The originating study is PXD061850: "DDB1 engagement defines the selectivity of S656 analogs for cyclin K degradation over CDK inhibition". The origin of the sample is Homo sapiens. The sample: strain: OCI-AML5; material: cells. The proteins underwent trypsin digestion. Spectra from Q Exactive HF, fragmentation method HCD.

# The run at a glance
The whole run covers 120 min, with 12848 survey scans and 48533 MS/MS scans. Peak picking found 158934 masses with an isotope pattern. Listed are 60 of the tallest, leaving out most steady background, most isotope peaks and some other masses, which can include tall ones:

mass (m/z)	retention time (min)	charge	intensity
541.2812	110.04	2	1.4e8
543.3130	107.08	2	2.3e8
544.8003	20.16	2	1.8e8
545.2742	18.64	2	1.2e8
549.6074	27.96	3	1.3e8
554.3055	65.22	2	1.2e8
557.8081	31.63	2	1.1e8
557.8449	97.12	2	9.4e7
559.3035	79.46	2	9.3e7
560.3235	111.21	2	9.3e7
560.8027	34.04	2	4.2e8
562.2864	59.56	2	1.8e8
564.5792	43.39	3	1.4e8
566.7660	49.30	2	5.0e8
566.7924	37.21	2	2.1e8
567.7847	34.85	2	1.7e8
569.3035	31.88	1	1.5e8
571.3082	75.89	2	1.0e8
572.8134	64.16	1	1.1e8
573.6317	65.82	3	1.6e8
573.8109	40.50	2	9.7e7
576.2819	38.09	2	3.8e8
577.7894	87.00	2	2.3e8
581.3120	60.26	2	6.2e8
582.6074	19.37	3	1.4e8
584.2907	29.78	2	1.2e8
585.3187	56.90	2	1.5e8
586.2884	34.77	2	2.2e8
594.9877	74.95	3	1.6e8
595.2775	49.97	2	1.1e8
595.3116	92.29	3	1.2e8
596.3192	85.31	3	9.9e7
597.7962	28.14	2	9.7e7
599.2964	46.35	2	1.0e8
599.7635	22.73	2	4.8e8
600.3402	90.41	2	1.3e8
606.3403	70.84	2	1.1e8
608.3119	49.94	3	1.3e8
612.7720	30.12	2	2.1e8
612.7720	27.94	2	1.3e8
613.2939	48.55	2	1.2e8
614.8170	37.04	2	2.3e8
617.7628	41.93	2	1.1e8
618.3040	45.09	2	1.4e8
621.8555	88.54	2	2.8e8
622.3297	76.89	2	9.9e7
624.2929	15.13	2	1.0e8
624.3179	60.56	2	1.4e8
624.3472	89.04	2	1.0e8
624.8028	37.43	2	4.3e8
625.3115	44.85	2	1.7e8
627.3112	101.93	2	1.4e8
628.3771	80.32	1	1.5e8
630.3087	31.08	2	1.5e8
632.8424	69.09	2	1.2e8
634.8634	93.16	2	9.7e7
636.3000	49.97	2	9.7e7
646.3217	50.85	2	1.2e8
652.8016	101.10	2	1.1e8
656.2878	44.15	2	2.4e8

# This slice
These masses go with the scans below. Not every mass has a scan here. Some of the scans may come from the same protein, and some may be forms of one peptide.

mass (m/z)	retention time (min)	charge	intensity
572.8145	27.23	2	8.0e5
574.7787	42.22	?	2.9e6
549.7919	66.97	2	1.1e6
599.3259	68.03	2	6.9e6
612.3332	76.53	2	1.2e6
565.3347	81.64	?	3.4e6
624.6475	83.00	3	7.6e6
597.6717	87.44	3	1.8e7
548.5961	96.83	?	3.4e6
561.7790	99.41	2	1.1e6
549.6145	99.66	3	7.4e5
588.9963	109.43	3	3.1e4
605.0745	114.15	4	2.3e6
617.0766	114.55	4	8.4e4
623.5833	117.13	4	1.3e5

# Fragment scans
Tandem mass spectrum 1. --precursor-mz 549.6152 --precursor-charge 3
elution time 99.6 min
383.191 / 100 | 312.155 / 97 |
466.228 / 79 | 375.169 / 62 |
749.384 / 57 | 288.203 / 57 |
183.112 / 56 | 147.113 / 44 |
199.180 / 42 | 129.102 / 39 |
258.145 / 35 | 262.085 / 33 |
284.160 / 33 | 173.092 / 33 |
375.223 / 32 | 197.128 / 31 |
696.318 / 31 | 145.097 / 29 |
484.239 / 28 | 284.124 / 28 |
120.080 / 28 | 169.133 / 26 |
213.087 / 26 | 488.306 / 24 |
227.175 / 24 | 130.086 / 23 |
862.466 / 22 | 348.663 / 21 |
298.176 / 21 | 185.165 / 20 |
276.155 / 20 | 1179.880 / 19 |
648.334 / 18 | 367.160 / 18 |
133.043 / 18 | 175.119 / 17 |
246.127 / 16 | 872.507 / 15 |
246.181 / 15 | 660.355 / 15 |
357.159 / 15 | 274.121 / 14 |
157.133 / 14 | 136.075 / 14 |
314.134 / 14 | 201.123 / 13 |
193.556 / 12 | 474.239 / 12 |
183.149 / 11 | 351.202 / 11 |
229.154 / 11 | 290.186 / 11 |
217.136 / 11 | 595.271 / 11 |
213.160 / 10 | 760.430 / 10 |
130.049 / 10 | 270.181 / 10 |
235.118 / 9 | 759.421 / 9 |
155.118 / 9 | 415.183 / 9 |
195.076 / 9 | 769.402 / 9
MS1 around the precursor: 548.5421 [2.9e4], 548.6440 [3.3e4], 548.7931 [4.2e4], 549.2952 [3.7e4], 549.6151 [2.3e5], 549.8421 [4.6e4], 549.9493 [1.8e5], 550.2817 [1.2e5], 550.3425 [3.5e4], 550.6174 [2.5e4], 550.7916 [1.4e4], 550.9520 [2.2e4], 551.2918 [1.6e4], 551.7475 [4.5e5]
ID: (+26)-VGEATETALTC(cam)LVEK
Match confidence: fairly confident, 90%
Assignments:
y1: 147.113
y2: 276.155
y3: 375.223
y4: 488.306
y5: 648.334
y6: 749.384
y7: 862.466
b2: 183.112
b3: 312.155
b4: 383.191
b5: 484.239
y1-H2O: 129.102
y1-NH3: 130.086
y2-H2O: 258.145
b5-H2O: 466.228
b6-H2O: 595.271
b7-H2O: 696.318
a2: 155.118
a3: 284.160
internal AT-CO: 145.097
internal AT: 173.092
internal LV-CO: 185.165
internal LV: 213.160
internal C(cam)L-CO: 246.127
internal TC(cam): 262.085
internal C(cam)L: 274.121
internal LTC(cam)-H2O: 357.159
internal LTC(cam): 375.169
internal TC(cam)LV: 474.239
imm(C(cam)): 133.043

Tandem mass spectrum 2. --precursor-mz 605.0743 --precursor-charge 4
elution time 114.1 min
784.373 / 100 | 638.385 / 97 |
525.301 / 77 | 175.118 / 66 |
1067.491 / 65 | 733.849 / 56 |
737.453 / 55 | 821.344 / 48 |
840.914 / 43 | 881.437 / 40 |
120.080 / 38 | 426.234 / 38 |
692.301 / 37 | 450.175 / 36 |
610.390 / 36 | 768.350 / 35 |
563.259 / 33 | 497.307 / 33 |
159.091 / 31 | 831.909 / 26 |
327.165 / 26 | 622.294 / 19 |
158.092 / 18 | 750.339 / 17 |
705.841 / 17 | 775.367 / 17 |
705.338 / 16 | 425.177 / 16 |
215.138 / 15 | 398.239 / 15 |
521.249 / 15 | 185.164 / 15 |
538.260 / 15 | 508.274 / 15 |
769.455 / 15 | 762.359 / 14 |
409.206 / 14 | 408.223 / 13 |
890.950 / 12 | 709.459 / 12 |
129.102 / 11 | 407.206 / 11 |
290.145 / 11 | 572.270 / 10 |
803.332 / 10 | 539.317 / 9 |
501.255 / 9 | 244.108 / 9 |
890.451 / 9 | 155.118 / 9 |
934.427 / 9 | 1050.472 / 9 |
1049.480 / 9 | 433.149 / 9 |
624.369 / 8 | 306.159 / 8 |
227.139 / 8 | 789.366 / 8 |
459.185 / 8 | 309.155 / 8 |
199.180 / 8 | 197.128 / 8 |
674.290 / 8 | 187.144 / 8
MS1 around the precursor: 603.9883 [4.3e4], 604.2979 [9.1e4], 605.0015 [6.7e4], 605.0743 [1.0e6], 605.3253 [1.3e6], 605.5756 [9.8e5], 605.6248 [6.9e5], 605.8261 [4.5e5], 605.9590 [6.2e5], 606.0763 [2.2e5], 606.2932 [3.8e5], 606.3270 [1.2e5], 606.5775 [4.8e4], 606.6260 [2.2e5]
ID: (+26)-KGDVVIVLTGWRPGSGFTNTMR
Match confidence: fairly confident, 90%
Assignments:
y1: 175.118
y2: 306.159
y3: 407.206
y4: 521.249
y5: 622.294
y10: 1067.491
y12^2: 705.338
y13^2: 733.849
y14^2: 784.373
y15^2: 840.914
y16^2: 890.451
b1: 155.118
b3: 327.165
b4: 426.234
b5: 525.301
b6: 638.385
b7: 737.453
y1-NH3: 158.092
y10-H2O: 1049.480
y10-NH3: 1050.472
y14-H2O^2: 775.367
y15-H2O^2: 831.909
y16-H2O^2: 881.437
b3-H2O: 309.155
b4-H2O: 408.223
b4-NH3: 409.206
b5-NH3: 508.274
a4: 398.239
a5: 497.307
a6: 610.390
a7: 709.459
internal LT-CO: 187.144
internal LT-H2O: 197.128
internal LT: 215.138
internal GW: 244.108
internal TGWR: 501.255
imm(F): 120.080
imm(W): 159.091
y12^2 iso1: 705.841
y16^2 iso1: 890.950

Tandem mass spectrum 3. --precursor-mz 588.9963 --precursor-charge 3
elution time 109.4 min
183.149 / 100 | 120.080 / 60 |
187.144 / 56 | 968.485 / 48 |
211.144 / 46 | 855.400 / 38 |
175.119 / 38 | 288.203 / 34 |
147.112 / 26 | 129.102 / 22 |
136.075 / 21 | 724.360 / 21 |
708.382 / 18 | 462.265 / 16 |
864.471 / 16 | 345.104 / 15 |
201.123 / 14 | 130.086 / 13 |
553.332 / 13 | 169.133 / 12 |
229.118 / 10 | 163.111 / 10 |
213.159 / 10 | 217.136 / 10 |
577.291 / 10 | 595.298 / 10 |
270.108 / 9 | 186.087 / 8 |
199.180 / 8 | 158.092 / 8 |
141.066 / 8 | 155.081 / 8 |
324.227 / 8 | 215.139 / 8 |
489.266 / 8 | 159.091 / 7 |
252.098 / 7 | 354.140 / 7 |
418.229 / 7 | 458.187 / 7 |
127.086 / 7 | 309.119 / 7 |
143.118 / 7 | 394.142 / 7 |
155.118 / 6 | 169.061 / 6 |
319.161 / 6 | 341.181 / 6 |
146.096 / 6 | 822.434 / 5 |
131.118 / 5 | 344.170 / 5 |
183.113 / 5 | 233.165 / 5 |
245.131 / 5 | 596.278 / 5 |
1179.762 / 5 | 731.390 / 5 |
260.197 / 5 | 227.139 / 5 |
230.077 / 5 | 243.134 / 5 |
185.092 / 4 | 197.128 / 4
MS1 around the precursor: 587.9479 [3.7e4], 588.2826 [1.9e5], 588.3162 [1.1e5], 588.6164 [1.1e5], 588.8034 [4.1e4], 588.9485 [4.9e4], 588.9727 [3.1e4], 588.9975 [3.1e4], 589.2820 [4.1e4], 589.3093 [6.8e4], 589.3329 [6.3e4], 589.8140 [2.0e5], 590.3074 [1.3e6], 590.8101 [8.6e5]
ID: (+26)-AKDIVPGDIVEIAVGDK
Match confidence: doubtful, 35%
Alternatives: none of these [leaning, 65%]
Assignments:
y1: 147.112
y3: 319.161
y4: 418.229
y5: 489.266
y7: 731.390
b3: 341.181
b5: 553.332
b8: 822.434
y1-H2O: 129.102
y1-NH3: 130.086

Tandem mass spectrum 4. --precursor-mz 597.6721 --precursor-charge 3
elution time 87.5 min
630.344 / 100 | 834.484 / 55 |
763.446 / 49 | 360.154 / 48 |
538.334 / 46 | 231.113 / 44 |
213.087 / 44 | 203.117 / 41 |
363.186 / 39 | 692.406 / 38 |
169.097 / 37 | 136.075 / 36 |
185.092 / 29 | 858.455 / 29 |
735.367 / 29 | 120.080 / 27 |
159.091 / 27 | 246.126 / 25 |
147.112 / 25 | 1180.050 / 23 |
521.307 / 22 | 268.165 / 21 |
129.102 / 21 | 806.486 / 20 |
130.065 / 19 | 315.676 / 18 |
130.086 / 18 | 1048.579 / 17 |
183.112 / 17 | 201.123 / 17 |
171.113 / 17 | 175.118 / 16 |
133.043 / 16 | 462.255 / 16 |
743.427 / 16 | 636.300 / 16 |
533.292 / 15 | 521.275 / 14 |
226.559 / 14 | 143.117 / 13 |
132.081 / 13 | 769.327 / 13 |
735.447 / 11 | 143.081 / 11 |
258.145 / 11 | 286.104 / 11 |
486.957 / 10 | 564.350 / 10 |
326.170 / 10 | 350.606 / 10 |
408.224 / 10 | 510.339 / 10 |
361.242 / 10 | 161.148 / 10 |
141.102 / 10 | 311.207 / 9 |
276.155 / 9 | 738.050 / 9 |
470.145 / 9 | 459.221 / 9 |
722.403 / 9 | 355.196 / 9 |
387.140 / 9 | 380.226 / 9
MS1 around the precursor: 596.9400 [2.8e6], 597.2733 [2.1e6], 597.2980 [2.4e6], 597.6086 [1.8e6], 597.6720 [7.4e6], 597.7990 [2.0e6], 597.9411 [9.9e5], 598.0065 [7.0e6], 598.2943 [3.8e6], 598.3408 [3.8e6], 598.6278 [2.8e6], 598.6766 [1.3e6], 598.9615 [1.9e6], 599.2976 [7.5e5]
ID: (+26)-KGVNLPGAAVDLPAVSEK
Match confidence: leaning, 70%
Alternatives: none of these [doubtful, 30%]
Assignments:
y1: 147.112
y2: 276.155
y3: 363.186
y4: 462.255
y5: 533.292
y6: 630.344
y6^2: 315.676
y7: 743.427
y8: 858.455
b3: 311.207
b5: 538.334
b7: 692.406
b8: 763.446
b9: 834.484
b11: 1048.579
y1-H2O: 129.102
y1-NH3: 130.086
y2-H2O: 258.145
b4-NH3: 408.224
b5-NH3: 521.307
a5: 510.339
a8: 735.447
a9: 806.486
internal LPG: 268.165
internal DLP: 326.170
internal PAVS: 355.196

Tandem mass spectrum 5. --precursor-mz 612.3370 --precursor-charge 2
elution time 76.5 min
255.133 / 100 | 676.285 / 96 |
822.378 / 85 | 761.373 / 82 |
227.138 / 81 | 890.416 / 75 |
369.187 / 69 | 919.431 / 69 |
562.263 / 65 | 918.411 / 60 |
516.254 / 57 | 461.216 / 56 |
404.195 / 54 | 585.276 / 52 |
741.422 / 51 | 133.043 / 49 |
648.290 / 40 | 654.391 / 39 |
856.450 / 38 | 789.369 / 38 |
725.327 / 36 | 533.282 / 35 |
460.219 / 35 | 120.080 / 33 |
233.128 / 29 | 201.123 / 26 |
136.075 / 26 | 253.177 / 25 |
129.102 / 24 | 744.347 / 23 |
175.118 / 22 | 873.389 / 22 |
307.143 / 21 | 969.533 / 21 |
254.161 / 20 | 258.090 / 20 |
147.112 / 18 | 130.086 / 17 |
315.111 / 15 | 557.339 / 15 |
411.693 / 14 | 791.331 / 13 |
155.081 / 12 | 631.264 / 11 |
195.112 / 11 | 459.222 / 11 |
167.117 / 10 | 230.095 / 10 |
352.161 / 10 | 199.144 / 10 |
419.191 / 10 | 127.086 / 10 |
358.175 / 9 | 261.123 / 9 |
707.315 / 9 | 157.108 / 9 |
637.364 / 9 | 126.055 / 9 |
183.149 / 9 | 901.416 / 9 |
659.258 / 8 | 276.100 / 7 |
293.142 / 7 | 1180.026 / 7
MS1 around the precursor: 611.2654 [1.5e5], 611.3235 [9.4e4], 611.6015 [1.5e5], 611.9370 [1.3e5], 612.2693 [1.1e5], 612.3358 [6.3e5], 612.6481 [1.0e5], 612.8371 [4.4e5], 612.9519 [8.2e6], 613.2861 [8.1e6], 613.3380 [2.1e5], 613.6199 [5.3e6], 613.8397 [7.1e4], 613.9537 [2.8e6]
ID: (+26)-LDIDSPPITAR
Match confidence: fairly confident, 85%
Alternatives: none of these [doubtful, 15%]
Assignments:
y1: 175.118
y5: 557.339
y6: 654.391
y7: 741.422
y8: 856.450
y9: 969.533
b2: 255.133
y1-H2O: 157.108
y6-NH3: 637.364
a2: 227.138

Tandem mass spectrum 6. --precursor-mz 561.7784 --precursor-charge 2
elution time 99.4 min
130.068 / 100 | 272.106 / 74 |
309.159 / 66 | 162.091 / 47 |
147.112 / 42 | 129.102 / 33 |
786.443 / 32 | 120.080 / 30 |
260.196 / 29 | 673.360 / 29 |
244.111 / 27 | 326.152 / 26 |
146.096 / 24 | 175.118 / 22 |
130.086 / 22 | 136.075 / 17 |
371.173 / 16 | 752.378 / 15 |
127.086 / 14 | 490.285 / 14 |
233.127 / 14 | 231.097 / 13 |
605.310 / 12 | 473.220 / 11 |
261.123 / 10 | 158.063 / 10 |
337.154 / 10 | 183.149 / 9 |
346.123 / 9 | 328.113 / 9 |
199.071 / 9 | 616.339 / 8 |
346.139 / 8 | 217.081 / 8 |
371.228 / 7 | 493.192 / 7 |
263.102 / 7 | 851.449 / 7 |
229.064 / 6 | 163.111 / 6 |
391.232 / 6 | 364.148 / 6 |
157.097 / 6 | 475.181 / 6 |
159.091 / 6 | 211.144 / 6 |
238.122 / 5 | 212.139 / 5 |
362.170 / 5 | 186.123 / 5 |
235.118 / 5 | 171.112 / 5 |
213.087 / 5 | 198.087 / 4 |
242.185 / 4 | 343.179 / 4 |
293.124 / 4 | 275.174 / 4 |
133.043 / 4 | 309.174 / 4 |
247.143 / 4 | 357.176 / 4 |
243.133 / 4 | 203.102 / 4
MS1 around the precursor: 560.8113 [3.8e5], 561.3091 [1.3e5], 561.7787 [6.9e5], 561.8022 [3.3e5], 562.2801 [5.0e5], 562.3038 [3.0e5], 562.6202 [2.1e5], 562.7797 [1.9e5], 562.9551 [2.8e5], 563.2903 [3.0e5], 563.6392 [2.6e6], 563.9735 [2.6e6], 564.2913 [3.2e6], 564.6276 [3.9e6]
ID: (+26)-MNVFDTELK
Match confidence: fairly confident, 90%
Assignments:
y1: 147.112
y2: 260.196
y4: 490.285
y5: 605.310
y6: 752.378
y7: 851.449
b1: 158.063
b2: 272.106
b3: 371.173
y1-H2O: 129.102
y1-NH3: 130.086
y2-H2O: 242.185
y3-H2O: 371.228
a1: 130.068
a2: 244.111
a3: 343.179
internal DT-H2O: 199.071
internal TE-CO: 203.102
internal TE-H2O: 213.087
internal DT: 217.081
internal TE: 231.097
internal EL: 243.133
internal VF: 247.143
internal FD: 263.102
internal DTE-H2O: 328.113
internal DTE: 346.123
internal FDT-H2O: 346.139
internal VFD: 362.170
internal FDT: 364.148
internal FDTE: 493.192
imm(F): 120.080

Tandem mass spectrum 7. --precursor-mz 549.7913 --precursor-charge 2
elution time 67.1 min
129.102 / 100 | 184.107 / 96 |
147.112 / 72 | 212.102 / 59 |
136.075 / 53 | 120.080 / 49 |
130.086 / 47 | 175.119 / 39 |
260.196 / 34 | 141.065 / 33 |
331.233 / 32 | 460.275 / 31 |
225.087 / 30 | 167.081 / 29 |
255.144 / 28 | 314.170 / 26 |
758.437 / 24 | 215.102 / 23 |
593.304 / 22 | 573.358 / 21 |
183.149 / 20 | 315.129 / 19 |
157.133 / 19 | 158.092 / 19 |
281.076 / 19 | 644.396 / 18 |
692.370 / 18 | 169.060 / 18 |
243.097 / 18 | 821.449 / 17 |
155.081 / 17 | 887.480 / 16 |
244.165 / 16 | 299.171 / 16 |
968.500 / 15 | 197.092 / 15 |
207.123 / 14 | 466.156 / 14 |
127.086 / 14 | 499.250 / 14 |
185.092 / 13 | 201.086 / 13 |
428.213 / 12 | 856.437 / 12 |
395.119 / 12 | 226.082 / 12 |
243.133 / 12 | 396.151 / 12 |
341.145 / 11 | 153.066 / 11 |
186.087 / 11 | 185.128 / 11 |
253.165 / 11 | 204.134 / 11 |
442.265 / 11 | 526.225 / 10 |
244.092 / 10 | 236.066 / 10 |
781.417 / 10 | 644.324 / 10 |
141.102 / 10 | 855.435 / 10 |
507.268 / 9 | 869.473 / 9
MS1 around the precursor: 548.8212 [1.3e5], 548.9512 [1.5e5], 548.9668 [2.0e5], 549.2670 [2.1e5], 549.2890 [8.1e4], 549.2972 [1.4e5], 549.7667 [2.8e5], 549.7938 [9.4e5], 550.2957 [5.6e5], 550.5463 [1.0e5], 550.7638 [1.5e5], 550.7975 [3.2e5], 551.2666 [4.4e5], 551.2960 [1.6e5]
ID: (+26)-NAENAIEALK
Match confidence: fairly confident, 90%
Assignments:
y1: 147.112
y2: 260.196
y3: 331.233
y4: 460.275
y5: 573.358
y6: 644.396
y7: 758.437
y8: 887.480
b1: 141.065
b2: 212.102
b3: 341.145
b5: 526.225
y1-H2O: 129.102
y1-NH3: 130.086
y4-H2O: 442.265
y8-H2O: 869.473
a2: 184.107
internal NAI: 299.171
internal AIE: 314.170
internal AEN: 315.129
internal ENAI: 428.213

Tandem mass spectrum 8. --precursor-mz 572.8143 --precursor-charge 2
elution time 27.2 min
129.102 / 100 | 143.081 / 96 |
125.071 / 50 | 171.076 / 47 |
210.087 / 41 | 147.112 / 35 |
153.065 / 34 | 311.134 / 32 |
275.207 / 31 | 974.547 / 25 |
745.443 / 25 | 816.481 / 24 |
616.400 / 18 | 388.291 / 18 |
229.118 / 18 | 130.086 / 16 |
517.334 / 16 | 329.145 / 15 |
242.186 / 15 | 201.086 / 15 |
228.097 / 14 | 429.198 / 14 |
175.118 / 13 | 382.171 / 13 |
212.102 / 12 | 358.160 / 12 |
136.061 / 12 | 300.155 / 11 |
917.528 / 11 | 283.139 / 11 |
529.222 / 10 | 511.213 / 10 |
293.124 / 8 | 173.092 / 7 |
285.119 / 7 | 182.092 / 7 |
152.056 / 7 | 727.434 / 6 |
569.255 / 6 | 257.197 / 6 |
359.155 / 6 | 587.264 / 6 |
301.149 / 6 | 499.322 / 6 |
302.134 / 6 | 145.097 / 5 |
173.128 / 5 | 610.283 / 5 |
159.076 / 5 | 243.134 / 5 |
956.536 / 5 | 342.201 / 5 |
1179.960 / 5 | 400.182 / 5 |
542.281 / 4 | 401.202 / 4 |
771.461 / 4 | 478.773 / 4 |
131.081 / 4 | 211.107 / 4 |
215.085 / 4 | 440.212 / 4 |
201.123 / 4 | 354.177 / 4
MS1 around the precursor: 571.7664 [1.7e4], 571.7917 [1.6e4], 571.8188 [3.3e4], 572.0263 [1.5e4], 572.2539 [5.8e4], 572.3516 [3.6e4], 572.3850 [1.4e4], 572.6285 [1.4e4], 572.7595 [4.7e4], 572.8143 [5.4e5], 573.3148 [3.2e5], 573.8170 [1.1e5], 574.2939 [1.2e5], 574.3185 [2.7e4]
ID: (+26)-GSGTAEVELKK
Match confidence: fairly confident, 90%
Assignments:
y1: 147.112
y2: 275.207
y3: 388.291
y4: 517.334
y5: 616.400
y6: 745.443
y7: 816.481
y8: 917.528
y9: 974.547
b2: 171.076
b3: 228.097
b4: 329.145
b5: 400.182
b6: 529.222
y1-H2O: 129.102
y1-NH3: 130.086
y2-H2O: 257.197
y4-H2O: 499.322
y6-H2O: 727.434
y9-H2O: 956.536
y9-H2O^2: 478.773
b2-H2O: 153.065
b3-H2O: 210.087
b4-H2O: 311.134
b5-H2O: 382.171
b6-H2O: 511.213
b7-H2O: 610.283
a2: 143.081
a4: 301.149
internal GT-CO: 131.081
internal TA-CO: 145.097
internal GT: 159.076
internal TA: 173.092
internal AE: 201.086
internal EV-CO: 201.123
internal EV-H2O: 211.107
internal EV: 229.118
internal LK: 242.186
internal EL: 243.134
internal AEV: 300.155
internal TAE: 302.134
internal VEL: 342.201
internal EVE: 358.160
internal GTAE: 359.155
internal TAEV: 401.202
internal AEVE: 429.198

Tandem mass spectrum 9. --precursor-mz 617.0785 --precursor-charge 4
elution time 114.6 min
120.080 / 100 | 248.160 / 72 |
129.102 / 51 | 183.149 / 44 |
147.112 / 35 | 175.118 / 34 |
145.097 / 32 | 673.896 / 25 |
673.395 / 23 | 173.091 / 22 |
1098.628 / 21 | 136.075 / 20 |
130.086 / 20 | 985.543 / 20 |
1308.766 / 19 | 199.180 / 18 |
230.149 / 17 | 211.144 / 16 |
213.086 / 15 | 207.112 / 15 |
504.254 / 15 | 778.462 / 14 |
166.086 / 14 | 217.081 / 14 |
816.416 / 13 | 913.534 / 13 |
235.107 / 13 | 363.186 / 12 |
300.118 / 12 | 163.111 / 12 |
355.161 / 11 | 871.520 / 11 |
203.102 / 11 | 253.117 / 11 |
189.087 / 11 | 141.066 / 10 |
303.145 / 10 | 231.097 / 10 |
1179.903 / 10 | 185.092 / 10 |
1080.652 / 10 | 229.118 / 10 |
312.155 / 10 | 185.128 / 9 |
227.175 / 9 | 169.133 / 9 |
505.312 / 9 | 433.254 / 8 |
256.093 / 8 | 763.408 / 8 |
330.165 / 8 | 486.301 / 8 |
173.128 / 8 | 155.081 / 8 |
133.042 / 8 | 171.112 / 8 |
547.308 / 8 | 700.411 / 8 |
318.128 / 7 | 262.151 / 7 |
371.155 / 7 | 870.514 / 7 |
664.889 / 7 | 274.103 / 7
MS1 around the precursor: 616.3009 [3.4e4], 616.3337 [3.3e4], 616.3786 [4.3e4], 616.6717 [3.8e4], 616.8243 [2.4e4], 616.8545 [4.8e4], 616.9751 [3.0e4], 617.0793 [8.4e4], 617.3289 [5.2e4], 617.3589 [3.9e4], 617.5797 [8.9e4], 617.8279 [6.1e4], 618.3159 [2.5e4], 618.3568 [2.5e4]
ID: TATESFASDPILYRPVAVALDTK
Match confidence: fairly confident, 90%
Assignments:
y1: 147.112
y2: 248.160
y3: 363.186
y5: 547.308
y9: 913.534
y12^2: 673.395
y14^2: 778.462
b2: 173.091
y1-H2O: 129.102
y1-NH3: 130.086
y2-H2O: 230.149
b2-H2O: 155.081
a2: 145.097
internal ASD-H2O: 256.093
internal ASD: 274.103
internal SDP: 300.118
internal LDT-H2O: 312.155
internal TES: 318.128
internal LDT: 330.165
internal ASDP: 371.155
internal LYR: 433.254
imm(F): 120.080
imm(Y): 136.075
y12^2 iso1: 673.896

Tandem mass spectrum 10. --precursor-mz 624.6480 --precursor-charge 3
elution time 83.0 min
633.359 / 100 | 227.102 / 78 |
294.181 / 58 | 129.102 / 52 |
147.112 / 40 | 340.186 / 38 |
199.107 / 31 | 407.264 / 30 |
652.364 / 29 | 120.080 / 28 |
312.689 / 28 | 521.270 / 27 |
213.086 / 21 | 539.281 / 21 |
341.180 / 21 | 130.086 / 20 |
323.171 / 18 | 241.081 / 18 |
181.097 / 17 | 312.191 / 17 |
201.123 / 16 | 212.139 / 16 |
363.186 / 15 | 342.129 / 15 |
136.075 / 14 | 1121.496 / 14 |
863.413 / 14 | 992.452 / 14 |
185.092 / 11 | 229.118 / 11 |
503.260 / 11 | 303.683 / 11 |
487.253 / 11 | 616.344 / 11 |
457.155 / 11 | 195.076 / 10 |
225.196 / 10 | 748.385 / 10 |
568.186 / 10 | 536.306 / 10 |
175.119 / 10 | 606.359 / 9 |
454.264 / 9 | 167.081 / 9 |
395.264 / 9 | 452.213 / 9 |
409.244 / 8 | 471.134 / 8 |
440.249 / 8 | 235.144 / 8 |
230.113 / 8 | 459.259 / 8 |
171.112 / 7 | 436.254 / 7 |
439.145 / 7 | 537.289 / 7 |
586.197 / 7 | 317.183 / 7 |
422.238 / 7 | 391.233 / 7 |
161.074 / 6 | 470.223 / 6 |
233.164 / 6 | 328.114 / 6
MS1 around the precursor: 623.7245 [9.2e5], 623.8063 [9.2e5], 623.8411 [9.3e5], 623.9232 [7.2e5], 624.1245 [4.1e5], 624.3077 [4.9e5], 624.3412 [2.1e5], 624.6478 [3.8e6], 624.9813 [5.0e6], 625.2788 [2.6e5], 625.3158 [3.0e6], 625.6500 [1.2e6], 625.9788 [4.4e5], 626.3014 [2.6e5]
ID: (+26)-EGKPTIVEEDDPELFK
Match confidence: fairly confident, 90%
Assignments:
y1: 147.112
y2: 294.181
y3: 407.264
y4: 536.306
y5: 633.359
y5^2: 317.183
y6: 748.385
y7: 863.413
y8: 992.452
y9: 1121.496
b2: 213.086
b3: 341.180
b5: 539.281
b6: 652.364
y1-H2O: 129.102
y1-NH3: 130.086
b2-H2O: 195.076
b3-H2O: 323.171
b5-H2O: 521.270
a2: 185.092
internal PT-CO: 171.112
internal PT-H2O: 181.097
internal PT: 199.107
internal VE-CO: 201.123
internal PE: 227.102
internal VE: 229.118
internal PTI: 312.191
internal DDP: 328.114
internal PEL: 340.186
internal DPE: 342.129
internal EDDP: 457.155
internal PELF: 487.253
imm(F): 120.080

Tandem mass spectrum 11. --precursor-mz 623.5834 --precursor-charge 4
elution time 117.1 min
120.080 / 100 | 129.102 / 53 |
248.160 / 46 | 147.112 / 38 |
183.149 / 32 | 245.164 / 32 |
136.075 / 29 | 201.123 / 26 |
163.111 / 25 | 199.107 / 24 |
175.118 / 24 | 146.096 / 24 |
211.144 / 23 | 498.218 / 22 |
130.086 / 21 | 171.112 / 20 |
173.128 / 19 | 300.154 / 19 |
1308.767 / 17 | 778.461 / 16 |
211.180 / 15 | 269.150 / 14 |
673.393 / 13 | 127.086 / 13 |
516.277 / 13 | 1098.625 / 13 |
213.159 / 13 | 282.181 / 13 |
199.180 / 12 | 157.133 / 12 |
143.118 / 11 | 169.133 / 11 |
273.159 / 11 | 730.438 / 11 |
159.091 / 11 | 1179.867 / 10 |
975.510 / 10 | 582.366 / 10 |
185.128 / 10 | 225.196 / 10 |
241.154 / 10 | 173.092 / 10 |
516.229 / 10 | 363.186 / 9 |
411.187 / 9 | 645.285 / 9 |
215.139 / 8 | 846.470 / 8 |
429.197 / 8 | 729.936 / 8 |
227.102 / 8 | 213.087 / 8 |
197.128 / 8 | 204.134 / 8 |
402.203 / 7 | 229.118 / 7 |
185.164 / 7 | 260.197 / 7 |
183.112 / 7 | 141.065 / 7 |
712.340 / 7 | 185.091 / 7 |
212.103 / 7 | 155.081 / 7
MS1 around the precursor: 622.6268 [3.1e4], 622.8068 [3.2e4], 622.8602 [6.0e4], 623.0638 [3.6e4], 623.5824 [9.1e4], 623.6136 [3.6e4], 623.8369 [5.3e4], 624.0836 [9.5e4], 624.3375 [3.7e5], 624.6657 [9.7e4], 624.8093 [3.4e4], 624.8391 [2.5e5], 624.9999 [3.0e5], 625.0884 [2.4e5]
ID: (+26)-TATESFASDPILYRPVAVALDTK
Match confidence: tentative, 40%
Alternatives: none of these [tentative, 60%]
Assignments:
y1: 147.112
y2: 248.160
y3: 363.186
y12^2: 673.393
y13^2: 729.936
y14^2: 778.461
b2: 199.107
b3: 300.154
b4: 429.197
b5: 516.229
y1-H2O: 129.102
y1-NH3: 130.086
y3-H2O^2: 173.092
b4-H2O: 411.187
b5-H2O: 498.218
b6-H2O: 645.285
a2: 171.112
imm(F): 120.080
imm(Y): 136.075
y13^2 iso1: 730.438

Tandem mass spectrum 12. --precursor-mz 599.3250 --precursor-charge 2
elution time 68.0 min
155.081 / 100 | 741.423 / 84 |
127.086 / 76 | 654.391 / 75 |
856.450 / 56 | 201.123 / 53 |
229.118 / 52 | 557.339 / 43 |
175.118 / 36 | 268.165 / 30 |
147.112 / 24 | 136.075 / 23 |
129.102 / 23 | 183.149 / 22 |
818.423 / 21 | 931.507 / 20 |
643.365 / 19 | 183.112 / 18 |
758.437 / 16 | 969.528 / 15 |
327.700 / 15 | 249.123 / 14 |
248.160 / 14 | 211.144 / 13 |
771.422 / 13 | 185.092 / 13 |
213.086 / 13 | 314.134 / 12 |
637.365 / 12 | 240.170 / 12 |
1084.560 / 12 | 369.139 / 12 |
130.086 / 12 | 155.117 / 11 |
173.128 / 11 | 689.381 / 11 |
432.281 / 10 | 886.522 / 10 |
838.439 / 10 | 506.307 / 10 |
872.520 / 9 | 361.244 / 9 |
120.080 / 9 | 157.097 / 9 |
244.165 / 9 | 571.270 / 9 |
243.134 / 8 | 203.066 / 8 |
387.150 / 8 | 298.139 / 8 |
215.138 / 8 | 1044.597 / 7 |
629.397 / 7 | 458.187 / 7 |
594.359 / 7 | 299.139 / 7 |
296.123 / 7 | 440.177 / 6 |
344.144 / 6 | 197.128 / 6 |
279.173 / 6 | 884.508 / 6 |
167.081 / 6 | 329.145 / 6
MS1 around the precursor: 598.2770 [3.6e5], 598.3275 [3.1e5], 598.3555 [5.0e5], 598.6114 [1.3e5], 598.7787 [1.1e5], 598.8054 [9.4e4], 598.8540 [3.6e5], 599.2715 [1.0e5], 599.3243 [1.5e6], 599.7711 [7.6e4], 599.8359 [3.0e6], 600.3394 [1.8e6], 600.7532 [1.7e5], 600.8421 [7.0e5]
Compared with scan 5, the neutral mass is about 26.02 Da lighter. Recurring here: that scan's y1, y5, y6, y7, y8 and y9.
ID: LDIDSPPITAR
Match confidence: confident, 99%
Assignments:
y1: 175.118
y5: 557.339
y5^2: 279.173
y6: 654.391
y6^2: 327.700
y7: 741.423
y8: 856.450
y9: 969.528
y10: 1084.560
b2: 229.118
y6-NH3: 637.365
y8-H2O: 838.439
a2: 201.123
internal DID: 344.144

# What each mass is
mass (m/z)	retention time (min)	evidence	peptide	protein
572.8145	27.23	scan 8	(+26)-GSGTAEVELKK	PKM
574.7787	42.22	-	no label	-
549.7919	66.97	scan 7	(+26)-NAENAIEALK	ATP2A2 (or a close relative)
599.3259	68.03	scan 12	LDIDSPPITAR	PKM
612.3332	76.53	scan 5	(+26)-LDIDSPPITAR	PKM
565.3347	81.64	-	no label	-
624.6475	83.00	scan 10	(+26)-EGKPTIVEEDDPELFK	DNAJC8
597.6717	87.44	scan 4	(+26)-KGVNLPGAAVDLPAVSEK (uncertain)	PKM, if the peptide is right
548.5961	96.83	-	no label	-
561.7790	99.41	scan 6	(+26)-MNVFDTELK	ATP2A2
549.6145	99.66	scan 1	(+26)-VGEATETALTC(cam)LVEK	ATP2A2 (or a close relative)
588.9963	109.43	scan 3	(+26)-AKDIVPGDIVEIAVGDK (only a guess)	ATP2A2, if the peptide is right
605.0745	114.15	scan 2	(+26)-KGDVVIVLTGWRPGSGFTNTMR	PKM
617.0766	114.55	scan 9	TATESFASDPILYRPVAVALDTK	PKM
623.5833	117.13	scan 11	(+26)-TATESFASDPILYRPVAVALDTK (only a guess)	PKM, if the peptide is right

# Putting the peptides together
- Scans 1, 6 and 7: 3 peptides of Sarcoplasmic/endoplasmic reticulum calcium ATPase 2 (ATP2A2, P16615). These scans cover residues 111-120 and 437-460 of its 1042 residues. 2 of the peptides could also come from a close relative. Scan 3 may belong here too.
- Scans 2, 5, 8, 9 and 12: 4 peptides of Pyruvate kinase PKM (PKM, P14618). These scans cover residues 33-43, 93-115, 126-136 and 505-526 of its 531 residues. Scans 4 and 11 may belong here too.